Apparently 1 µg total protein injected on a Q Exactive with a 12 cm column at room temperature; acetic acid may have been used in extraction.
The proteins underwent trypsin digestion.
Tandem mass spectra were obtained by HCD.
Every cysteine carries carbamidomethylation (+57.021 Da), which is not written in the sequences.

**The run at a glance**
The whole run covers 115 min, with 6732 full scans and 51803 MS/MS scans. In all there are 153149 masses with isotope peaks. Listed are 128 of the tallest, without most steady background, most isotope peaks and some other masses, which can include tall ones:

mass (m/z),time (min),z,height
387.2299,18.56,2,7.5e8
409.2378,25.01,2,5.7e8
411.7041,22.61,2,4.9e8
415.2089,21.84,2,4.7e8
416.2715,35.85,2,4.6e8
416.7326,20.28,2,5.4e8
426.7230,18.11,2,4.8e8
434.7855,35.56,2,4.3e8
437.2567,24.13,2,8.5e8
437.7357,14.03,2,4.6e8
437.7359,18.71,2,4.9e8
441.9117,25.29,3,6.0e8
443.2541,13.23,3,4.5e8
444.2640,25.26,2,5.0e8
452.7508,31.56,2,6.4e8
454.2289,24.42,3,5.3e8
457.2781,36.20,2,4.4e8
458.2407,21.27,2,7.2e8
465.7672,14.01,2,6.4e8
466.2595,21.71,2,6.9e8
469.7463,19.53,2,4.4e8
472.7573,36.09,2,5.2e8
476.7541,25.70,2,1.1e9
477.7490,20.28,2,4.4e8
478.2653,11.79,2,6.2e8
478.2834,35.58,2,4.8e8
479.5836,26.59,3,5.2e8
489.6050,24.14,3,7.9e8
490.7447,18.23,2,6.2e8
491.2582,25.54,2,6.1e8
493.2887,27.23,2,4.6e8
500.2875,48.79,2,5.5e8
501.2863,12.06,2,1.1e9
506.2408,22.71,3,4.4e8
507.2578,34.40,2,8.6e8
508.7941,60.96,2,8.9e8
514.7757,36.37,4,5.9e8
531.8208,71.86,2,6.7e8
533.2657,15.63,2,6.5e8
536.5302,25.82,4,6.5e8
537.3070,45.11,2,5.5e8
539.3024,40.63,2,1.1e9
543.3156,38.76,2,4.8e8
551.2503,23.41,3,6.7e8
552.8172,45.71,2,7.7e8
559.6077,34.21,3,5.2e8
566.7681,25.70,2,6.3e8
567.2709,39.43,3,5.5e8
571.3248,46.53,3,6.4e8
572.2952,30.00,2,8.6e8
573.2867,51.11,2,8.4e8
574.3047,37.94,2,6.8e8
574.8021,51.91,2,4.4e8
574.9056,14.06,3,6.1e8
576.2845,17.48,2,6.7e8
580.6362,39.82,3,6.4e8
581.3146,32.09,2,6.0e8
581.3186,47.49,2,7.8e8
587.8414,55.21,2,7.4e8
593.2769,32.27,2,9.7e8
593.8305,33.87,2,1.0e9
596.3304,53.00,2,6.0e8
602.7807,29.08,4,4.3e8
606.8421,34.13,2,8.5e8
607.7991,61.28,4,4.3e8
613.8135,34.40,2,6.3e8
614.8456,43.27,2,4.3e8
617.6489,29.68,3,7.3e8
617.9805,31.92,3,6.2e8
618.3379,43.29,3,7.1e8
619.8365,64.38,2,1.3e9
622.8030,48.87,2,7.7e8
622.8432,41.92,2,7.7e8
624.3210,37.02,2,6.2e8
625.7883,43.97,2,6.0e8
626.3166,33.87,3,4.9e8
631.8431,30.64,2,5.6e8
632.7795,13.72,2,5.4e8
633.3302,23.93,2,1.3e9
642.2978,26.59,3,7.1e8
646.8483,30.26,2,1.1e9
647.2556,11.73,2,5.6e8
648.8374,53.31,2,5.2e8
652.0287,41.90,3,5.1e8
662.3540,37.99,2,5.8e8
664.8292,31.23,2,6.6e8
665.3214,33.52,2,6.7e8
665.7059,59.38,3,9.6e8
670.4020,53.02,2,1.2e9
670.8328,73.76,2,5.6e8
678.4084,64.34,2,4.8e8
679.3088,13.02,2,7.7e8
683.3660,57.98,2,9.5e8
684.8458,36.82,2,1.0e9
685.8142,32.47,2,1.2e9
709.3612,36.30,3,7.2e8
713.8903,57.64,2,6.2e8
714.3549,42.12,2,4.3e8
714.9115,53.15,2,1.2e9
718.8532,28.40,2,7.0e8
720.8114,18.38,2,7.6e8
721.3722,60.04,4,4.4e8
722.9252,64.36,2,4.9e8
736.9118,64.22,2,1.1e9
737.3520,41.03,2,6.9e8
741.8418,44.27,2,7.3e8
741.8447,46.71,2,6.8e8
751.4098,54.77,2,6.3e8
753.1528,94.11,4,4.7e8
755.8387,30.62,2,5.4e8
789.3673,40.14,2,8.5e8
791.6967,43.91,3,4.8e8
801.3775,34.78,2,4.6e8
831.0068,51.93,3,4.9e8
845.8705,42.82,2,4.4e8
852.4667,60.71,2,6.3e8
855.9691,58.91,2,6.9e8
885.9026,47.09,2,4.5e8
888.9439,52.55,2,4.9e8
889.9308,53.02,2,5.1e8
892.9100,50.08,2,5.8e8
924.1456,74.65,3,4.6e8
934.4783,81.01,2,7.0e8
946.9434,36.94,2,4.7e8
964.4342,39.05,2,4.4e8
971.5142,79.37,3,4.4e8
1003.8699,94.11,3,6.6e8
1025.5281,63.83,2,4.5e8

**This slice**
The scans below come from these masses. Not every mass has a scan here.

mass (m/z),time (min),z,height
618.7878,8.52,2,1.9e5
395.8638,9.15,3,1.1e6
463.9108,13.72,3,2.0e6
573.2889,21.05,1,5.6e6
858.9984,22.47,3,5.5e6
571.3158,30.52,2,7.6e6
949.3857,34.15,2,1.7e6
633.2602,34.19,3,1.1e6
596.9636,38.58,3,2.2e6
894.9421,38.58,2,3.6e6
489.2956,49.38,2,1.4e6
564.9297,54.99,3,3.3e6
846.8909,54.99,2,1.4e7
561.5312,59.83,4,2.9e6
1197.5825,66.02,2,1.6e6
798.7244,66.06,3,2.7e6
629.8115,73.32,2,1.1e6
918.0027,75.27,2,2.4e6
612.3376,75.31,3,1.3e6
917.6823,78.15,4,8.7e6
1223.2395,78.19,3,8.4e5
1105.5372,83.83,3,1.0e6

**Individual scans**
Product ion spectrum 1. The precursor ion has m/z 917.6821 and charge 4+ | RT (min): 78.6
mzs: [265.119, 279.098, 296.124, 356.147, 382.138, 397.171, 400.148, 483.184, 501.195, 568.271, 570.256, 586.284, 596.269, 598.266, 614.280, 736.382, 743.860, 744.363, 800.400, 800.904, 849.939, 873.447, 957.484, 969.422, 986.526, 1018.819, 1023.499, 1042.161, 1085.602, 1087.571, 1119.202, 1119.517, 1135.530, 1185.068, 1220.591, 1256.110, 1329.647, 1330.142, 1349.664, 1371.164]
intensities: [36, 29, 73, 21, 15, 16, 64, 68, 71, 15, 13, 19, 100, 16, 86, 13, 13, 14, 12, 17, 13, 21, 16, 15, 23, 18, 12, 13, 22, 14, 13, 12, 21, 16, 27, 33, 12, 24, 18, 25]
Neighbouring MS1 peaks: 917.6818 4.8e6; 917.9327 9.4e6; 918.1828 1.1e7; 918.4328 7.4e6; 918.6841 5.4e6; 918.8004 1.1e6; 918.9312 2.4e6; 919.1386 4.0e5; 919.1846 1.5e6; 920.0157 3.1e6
Call: MMHTIPEEPVLAHIVSQMENESNQHVAAFTYN
How sure: high
Marked peaks:
596.269 → b5-18
614.280 → b5
296.124 → y2
501.195 → b4
483.184 → b4-18
400.148 → b3
265.119 → int(TY)
279.098 → y2-17
356.147 → int(PEE)
586.284 → a5
1349.664 → b12
1018.819 → y27(3+)
800.904 → b14(2+)+i
957.484 → b17(2+)
397.171 → y3
382.138 → b3-18
969.422 → b8
744.363 → b13(2+)+i
743.860 → b13(2+)
849.939 → b15(2+)
1042.161 → b28(3+)
800.400 → b14(2+)

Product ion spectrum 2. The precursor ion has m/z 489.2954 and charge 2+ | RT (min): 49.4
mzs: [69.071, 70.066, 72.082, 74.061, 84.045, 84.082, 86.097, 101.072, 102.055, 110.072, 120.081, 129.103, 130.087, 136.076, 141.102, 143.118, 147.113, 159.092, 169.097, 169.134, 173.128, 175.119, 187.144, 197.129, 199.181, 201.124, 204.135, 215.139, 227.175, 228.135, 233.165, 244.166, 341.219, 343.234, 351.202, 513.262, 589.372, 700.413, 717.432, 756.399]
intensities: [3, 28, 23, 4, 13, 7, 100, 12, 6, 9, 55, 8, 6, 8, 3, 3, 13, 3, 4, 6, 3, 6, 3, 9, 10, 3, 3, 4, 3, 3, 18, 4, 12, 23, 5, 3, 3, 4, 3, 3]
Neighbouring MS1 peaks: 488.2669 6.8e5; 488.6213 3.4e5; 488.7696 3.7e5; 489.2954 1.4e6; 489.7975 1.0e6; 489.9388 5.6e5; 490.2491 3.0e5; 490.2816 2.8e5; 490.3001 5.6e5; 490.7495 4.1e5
Call: FLQFVPVK
How sure: very high
Marked peaks:
86.097 → L/I immonium
120.081 → F immonium
70.066 → P immonium
72.082 → V immonium
343.234 → y3
233.165 → a2
147.113 → y1
84.045 → Q-17 immonium
101.072 → Q immonium
197.129 → int(VP)
129.103 → y1-18
84.082 → K-17 immonium
130.087 → y1-17
169.134 → int(VP-28)
700.413 → y6-17
717.432 → y6
589.372 → y5

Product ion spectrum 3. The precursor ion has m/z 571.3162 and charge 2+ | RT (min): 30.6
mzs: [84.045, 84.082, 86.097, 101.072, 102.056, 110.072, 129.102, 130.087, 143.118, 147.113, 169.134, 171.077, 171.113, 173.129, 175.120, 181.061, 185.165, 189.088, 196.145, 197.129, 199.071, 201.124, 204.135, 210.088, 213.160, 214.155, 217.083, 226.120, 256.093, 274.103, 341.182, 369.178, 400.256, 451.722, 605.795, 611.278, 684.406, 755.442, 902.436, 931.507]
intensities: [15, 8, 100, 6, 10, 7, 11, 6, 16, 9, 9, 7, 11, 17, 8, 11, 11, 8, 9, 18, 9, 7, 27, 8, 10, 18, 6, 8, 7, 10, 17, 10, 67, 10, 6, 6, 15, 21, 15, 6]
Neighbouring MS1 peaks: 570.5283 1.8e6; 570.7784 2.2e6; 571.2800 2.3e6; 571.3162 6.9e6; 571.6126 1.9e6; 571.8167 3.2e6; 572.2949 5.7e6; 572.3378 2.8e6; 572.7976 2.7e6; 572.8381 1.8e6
Call: ESGLANGLPVGK
How sure: very high
Marked peaks:
86.097 → L/I immonium
400.256 → y4
204.135 → y2
755.442 → y8
197.129 → int(PV)
143.118 → int(GL-28)
84.045 → E-18 immonium
684.406 → y7
129.102 → y1-18
171.113 → int(GL)
369.178 → b4-18
274.103 → b3
102.056 → a1
147.113 → y1
199.071 → b2-18
169.134 → int(PV-28)
189.088 → a2
84.082 → K-17 immonium
256.093 → b3-18
130.087 → y1-17
611.278 → b7-18
217.083 → b2

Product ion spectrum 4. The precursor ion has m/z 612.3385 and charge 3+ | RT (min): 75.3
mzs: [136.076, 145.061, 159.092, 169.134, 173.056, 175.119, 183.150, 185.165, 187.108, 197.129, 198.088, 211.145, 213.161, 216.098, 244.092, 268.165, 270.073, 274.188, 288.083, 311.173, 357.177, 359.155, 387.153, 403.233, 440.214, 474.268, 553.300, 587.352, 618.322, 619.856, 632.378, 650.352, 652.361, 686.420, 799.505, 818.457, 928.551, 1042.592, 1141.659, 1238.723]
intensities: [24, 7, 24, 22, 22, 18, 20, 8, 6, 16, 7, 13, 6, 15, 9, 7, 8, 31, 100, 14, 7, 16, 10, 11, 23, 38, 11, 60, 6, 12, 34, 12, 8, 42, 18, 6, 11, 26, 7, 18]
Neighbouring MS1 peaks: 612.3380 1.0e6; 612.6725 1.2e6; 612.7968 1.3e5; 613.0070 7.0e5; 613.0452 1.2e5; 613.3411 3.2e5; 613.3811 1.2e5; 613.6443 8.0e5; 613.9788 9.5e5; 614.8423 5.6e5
Call: DGDVPLPVNELVLAEVR
How sure: very high
Marked peaks:
288.083 → b3
587.352 → y5
686.420 → y6
474.268 → y4
274.188 → y2
1042.592 → y9
440.214 → int(PVNE)
169.134 → int(VP-28)
173.056 → b2
183.150 → int(PL-28)
1238.723 → y11
175.119 → y1
799.505 → y7
359.155 → a4
197.129 → int(VP)
216.098 → int(NE-28)
311.173 → int(PVN)
211.145 → int(PL)
619.856 → y11(2+)
650.352 → int(PLPVNE)
553.300 → int(PVNEL)
928.551 → y8
403.233 → y3
387.153 → b4
244.092 → int(NE)
185.165 → int(LV-28)
270.073 → b3-18
357.177 → int(NEL)
145.061 → a2
1141.659 → y10
213.161 → int(LV)

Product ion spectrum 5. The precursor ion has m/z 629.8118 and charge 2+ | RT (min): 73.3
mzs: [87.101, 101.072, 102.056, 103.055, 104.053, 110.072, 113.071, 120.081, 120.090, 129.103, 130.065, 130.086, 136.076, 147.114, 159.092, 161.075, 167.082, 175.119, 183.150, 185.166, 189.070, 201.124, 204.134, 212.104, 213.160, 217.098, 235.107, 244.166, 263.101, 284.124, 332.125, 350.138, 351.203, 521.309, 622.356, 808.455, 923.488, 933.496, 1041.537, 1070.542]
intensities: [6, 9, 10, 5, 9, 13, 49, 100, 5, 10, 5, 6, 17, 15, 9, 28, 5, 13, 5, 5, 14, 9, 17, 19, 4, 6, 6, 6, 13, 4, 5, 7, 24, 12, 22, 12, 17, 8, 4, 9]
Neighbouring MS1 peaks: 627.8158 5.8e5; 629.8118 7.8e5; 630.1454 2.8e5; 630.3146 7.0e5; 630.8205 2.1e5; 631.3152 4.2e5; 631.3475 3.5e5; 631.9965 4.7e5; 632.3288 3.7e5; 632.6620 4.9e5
Call: GMFDSVTGLFGK
How sure: very high
Marked peaks:
120.081 → F immonium
161.075 → a2
351.203 → y3
622.356 → y6
204.134 → y2
923.488 → y9
147.114 → y1
189.070 → b2
263.101 → int(FD)
808.455 → y8
521.309 → y5
129.103 → y1-18
201.124 → int(VT)
1070.542 → y10
104.053 → M immonium
350.138 → int(FDS)
130.086 → y1-17
235.107 → int(FD-28)
332.125 → int(FDS-18)

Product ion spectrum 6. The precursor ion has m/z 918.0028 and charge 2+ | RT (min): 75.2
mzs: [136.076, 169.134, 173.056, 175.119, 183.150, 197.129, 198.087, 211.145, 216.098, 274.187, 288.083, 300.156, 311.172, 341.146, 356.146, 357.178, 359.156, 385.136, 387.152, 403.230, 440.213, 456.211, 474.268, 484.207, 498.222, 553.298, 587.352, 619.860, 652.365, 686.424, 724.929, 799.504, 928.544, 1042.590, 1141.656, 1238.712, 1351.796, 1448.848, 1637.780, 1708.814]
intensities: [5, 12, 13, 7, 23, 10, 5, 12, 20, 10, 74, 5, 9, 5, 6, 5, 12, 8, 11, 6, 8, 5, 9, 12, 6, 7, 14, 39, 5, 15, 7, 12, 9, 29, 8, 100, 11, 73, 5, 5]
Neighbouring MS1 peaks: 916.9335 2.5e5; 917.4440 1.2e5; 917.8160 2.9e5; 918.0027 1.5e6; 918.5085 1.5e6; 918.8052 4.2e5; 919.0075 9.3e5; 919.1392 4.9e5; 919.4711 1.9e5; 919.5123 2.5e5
Same neutral mass as scan 4, at another charge and at about the same time. The peaks in common include scan 4's y5, y6, y7, y8, y9, y10, y11 and y11(2+).
Call: DGDVPLPVNELVLAEVR
How sure: very high
Marked peaks:
1238.712 → y11
288.083 → b3
1448.848 → y13
619.860 → y11(2+)
1042.590 → y9
183.150 → int(PL-28)
686.424 → y6
587.352 → y5
173.056 → b2
211.145 → int(PL)
484.207 → b5
359.156 → a4
799.504 → y7
169.134 → int(VP-28)
1351.796 → y12
387.152 → b4
274.187 → y2
197.129 → int(VP)
928.544 → y8
311.172 → int(PVN)
474.268 → y4
440.213 → int(PVNE)
1141.656 → y10
175.119 → y1
724.929 → y13(2+)
553.298 → int(PVNEL)
403.230 → y3
456.211 → a5
652.365 → int(PVNELV)
357.178 → int(NEL)
300.156 → int(AEV)

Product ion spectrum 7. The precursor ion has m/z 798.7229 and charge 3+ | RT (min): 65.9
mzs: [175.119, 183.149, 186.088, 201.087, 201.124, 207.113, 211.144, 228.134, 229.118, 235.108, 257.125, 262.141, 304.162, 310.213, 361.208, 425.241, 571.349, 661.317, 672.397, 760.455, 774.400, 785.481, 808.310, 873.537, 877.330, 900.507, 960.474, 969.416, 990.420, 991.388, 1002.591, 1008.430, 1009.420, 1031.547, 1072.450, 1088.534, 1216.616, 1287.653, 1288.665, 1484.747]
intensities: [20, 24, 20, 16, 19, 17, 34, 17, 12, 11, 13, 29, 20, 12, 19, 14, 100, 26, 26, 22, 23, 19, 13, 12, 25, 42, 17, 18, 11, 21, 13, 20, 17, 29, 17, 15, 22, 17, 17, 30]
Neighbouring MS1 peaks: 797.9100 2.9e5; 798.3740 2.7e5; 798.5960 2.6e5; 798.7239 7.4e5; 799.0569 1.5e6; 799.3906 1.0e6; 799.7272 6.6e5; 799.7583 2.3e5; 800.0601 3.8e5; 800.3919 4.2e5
Call: YADNSAADSLVAGQMDLTPLVDK
How sure: very high
Marked peaks:
571.349 → y5
900.507 → y8
211.144 → int(PL)
1031.547 → y9
262.141 → y2
672.397 → y6
877.330 → b9-18
183.149 → int(PL-28)
1216.616 → y11
991.388 → b10-17
186.088 → int(GQ)
1008.430 → b10
785.481 → y7
361.208 → y3
201.124 → int(SL)
207.113 → a2
1288.665 → y12+i
228.134 → int(VAG)
1287.653 → y12
425.241 → int(PLVD)
257.125 → int(AGQ)
808.310 → b8
229.118 → int(DL)
310.213 → int(PLV)
235.108 → b2
990.420 → b10-18
Probably co-isolated: AALESVNVKPDALQWIEIDER, charge 3, m/z 799.42; its peaks: y1 175.119, y2 304.162, y5 661.317, y6 774.400, y8 1088.534, y12 1484.747

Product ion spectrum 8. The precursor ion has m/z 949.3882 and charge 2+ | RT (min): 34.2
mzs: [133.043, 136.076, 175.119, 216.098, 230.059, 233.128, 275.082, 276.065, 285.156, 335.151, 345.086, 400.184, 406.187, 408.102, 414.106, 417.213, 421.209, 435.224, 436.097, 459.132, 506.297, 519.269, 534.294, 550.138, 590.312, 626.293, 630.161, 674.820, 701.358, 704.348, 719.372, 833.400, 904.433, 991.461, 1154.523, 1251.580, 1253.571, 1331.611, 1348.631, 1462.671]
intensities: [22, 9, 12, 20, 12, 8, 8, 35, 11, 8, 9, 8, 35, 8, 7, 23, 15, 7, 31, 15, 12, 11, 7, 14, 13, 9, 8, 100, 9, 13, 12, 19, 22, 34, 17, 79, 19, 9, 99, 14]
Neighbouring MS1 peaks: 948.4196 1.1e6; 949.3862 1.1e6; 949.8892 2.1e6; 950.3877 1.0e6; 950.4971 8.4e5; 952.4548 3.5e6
Call: CDCNPPYSAENAIACR
How sure: very high
Marked peaks:
674.820 → y12(2+)
1348.631 → y12
1251.580 → y11
276.065 → b2
406.187 → y3
991.461 → y9
436.097 → b3
904.433 → y8
133.043 → a1
833.400 → y7
1154.523 → y10
550.138 → b4
1462.671 → y13
704.348 → y6
590.312 → y5
175.119 → y1
519.269 → y4
136.076 → Y immonium
1331.611 → y12-17
626.293 → y11(2+)
630.161 → b5-17
275.082 → int(CN)
335.151 → y2
408.102 → a3

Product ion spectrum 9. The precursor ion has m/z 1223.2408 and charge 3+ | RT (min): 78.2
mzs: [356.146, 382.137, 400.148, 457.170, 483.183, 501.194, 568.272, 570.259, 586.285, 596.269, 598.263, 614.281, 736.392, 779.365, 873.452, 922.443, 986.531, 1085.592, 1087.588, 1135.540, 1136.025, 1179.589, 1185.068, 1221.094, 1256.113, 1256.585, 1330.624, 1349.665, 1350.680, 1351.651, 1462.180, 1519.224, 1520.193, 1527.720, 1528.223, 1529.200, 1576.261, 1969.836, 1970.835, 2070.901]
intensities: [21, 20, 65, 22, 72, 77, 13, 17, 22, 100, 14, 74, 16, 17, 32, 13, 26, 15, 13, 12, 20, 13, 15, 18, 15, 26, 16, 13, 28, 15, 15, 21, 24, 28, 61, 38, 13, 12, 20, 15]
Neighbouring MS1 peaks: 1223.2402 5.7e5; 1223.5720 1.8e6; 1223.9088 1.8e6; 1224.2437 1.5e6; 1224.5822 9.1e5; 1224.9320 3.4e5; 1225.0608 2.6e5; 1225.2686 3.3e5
The same neutral mass as scan 1, in a different charge state and at about the same time. Shared peaks include scan 1's b3, b4, b5 and b12.
Call: MMHTIPEEPVLAHIVSQMENESNQHVAAFTYN
How sure: low
Marked peaks:
596.269 → b5-18
501.194 → b4
614.281 → b5
483.183 → b4-18
400.148 → b3
1528.223 → y27(2+)+i
1527.720 → y27(2+)
586.285 → a5
356.146 → int(PEE)
382.137 → b3-18
1136.025 → b20-17(2+)
1970.835 → y17+i
922.443 → y8
1349.665 → b12
1135.540 → b20-18(2+)
1969.836 → y17

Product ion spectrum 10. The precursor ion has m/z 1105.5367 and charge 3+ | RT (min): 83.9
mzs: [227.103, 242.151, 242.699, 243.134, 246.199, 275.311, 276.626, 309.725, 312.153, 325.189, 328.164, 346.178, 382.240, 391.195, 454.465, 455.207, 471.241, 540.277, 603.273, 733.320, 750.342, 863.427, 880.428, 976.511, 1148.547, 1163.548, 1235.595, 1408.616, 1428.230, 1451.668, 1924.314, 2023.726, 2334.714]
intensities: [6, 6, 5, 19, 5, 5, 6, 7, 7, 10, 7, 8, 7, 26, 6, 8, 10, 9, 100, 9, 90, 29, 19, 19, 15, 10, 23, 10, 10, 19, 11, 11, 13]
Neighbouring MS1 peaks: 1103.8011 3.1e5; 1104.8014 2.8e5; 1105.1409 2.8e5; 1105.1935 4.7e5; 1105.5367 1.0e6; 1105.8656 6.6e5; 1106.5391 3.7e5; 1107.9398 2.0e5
Call: IEVETESPLNPTFYLQSESGDLIFPDTDR picked at isotope +2
How sure: high
Marked peaks:
603.273 → y5
750.342 → y6
863.427 → y7
391.195 → y3
1235.595 → y11
1451.668 → y13
976.511 → y8
243.134 → b2
325.189 → int(PLN)
471.241 → b4
733.320 → y6-17
346.178 → int(PTF)
328.164 → int(PTF-18)
242.151 → int(LQ)

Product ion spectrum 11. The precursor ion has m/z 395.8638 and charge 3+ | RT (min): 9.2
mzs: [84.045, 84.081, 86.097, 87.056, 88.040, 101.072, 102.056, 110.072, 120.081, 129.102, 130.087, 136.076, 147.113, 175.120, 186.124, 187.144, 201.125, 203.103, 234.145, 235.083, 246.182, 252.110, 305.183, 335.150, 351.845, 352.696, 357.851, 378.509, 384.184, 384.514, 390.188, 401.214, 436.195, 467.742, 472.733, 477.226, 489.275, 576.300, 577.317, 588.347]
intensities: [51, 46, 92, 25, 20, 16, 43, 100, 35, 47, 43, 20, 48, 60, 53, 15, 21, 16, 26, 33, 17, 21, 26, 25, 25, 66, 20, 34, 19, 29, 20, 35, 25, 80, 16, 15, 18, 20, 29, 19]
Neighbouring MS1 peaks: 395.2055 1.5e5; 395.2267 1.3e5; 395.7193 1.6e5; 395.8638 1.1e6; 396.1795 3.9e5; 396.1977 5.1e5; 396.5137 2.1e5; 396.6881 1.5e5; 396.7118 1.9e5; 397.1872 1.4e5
Call: NHTEFRPER
How sure: high
Marked peaks:
110.072 → H immonium
467.742 → y7(2+)
352.696 → y5(2+)
175.120 → y1
84.045 → E-18 immonium
102.056 → E immonium
120.081 → F immonium
401.214 → y3
235.083 → b2-17
87.056 → a1
335.150 → b3-18
252.110 → b2
390.188 → precursor-17(3+)
357.851 → y8(3+)
384.184 → y3-17

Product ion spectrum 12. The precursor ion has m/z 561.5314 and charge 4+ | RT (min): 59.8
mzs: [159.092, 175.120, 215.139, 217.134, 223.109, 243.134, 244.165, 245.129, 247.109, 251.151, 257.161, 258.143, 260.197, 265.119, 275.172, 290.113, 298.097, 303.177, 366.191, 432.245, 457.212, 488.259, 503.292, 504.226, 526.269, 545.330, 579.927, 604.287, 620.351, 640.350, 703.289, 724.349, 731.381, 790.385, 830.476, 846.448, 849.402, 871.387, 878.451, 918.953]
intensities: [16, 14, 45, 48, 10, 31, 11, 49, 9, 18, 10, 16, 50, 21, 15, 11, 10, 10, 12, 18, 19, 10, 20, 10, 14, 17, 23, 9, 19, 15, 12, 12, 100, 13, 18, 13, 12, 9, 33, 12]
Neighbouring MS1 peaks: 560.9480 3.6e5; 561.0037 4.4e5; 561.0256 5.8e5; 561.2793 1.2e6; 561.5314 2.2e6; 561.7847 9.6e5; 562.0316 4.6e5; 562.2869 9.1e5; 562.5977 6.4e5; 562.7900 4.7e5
Call: IEYSGICHSDLHVWLGDLK picked at isotope +1
How sure: high
Marked peaks:
260.197 → y2
215.139 → a2
243.134 → b2
830.476 → y7
432.245 → y4
545.330 → y5
159.092 → W immonium
258.143 → int(SGI)
790.385 → y13(2+)
918.953 → y16(2+)
849.402 → b14(2+)
604.287 → b15(3+)

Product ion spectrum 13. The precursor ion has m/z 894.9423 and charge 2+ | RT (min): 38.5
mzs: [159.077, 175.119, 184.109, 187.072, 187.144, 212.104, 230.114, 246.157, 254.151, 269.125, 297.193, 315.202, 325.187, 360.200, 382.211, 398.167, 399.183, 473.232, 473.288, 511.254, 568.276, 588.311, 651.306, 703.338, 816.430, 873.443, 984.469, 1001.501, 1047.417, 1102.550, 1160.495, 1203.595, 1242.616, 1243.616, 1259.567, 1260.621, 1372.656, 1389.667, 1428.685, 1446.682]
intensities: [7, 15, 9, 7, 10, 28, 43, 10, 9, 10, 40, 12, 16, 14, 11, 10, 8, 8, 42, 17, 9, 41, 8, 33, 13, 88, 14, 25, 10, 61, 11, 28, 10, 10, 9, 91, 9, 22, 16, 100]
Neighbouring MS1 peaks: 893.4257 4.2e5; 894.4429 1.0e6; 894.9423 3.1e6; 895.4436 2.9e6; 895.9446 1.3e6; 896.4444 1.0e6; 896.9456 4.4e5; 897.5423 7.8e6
Call: AGTIGEGTTQGLDDLNAR
How sure: very high
Marked peaks:
1446.682 → y14
1260.621 → y12
873.443 → y8
1102.550 → y10
230.114 → b3
473.288 → y4
588.311 → y5
703.338 → y6
1203.595 → y11
212.104 → b3-18
1001.501 → y9
1389.667 → y13
511.254 → b6-18
325.187 → b4-18
1428.685 → y14-18
175.119 → y1
360.200 → y3
984.469 → y9-17
816.430 → y7
382.211 → b5-18
246.157 → y2
1243.616 → y12-18+i
1242.616 → y12-18
568.276 → b7-18
159.077 → int(GT)
187.072 → int(GE)

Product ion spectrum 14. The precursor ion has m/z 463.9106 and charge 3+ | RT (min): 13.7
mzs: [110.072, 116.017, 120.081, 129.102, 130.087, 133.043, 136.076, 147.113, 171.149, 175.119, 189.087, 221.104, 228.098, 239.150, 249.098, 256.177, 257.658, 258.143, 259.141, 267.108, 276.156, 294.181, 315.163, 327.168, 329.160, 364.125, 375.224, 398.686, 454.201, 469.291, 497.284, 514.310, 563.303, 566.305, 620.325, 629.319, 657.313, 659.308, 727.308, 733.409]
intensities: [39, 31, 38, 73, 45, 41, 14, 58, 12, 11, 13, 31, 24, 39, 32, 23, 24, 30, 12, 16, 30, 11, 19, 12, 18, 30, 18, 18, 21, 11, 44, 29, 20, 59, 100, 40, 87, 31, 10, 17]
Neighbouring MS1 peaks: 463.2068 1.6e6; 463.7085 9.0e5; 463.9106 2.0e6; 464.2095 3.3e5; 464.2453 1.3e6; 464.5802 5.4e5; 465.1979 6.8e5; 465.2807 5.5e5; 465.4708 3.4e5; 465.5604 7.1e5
Call: VRPSGCIGSTVEK
How sure: very high
Marked peaks:
620.325 → y6
657.313 → b6
129.102 → y1-18
147.113 → y1
130.087 → y1-17
497.284 → b5
133.043 → C(cam) immonium
629.319 → a6
239.150 → b2-17
120.081 → b2-17(2+)
276.156 → y2
258.143 → y2-18
256.177 → b2
563.303 → y5
329.160 → b6(2+)
375.224 → y3
733.409 → y7
189.087 → int(ST)
469.291 → a5

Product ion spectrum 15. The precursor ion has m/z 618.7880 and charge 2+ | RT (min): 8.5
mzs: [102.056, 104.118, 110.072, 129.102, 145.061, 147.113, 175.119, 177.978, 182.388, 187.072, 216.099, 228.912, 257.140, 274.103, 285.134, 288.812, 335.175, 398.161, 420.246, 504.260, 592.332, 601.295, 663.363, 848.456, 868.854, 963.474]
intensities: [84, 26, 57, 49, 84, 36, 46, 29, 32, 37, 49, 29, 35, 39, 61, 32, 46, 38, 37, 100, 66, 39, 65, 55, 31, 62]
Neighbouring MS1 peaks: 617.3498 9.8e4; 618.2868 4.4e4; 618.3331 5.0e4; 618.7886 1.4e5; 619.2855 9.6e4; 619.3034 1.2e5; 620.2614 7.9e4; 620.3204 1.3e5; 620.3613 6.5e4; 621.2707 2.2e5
Call: SGEDGQAATSSVK
How sure: very high
Marked peaks:
145.061 → b2
102.056 → E immonium
592.332 → y6
663.363 → y7
963.474 → y10
848.456 → y9
129.102 → y1-18
274.103 → b3
187.072 → int(GE)
420.246 → y4
147.113 → y1

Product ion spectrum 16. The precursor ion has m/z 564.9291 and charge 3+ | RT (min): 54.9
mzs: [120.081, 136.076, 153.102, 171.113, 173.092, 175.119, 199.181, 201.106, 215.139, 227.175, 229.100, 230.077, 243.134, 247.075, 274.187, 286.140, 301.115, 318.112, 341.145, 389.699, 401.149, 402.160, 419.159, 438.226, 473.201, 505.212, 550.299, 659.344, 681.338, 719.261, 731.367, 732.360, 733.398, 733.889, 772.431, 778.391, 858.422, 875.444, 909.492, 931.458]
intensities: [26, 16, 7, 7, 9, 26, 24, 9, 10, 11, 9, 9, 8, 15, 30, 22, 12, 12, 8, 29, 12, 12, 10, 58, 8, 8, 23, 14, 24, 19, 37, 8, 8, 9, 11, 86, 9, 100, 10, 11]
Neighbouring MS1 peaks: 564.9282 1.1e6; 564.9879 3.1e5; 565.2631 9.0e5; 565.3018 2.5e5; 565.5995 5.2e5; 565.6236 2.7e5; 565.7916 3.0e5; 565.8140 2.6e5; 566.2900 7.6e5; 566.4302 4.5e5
Call: MDATANDVPPMFEVR
How sure: very high
Marked peaks:
875.444 → y7
778.391 → y6
438.226 → y7(2+)
274.187 → y2
389.699 → y6(2+)
120.081 → F immonium
175.119 → y1
681.338 → y5
550.299 → y4
719.261 → b7
247.075 → b2
402.160 → int(TAND)
301.115 → int(AND)
401.149 → b4-18
318.112 → b3
419.159 → b4
173.092 → int(AT)
229.100 → int(PM)
230.077 → int(ND)
201.106 → int(PM-28)
858.422 → y7-17
505.212 → int(PMFE)

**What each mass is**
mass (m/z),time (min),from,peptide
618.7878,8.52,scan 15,SGEDGQAATSSVK
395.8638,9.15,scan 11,NHTEFRPER
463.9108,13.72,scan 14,VRPSGCIGSTVEK
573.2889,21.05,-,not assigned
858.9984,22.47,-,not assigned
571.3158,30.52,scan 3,ESGLANGLPVGK
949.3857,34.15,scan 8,CDCNPPYSAENAIACR
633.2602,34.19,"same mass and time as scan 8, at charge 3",CDCNPPYSAENAIACR
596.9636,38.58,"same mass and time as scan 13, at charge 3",AGTIGEGTTQGLDDLNAR
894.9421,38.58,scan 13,AGTIGEGTTQGLDDLNAR
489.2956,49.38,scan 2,FLQFVPVK
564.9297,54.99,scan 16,MDATANDVPPMFEVR
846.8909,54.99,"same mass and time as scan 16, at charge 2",MDATANDVPPMFEVR
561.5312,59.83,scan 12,IEYSGICHSDLHVWLGDLK picked at isotope +1
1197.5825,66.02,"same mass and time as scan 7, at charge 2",YADNSAADSLVAGQMDLTPLVDK
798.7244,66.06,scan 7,YADNSAADSLVAGQMDLTPLVDK
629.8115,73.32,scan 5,GMFDSVTGLFGK
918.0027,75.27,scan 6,DGDVPLPVNELVLAEVR
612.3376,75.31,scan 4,DGDVPLPVNELVLAEVR
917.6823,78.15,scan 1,MMHTIPEEPVLAHIVSQMENESNQHVAAFTYN
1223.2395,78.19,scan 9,MMHTIPEEPVLAHIVSQMENESNQHVAAFTYN (uncertain)
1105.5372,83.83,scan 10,IEVETESPLNPTFYLQSESGDLIFPDTDR picked at isotope +2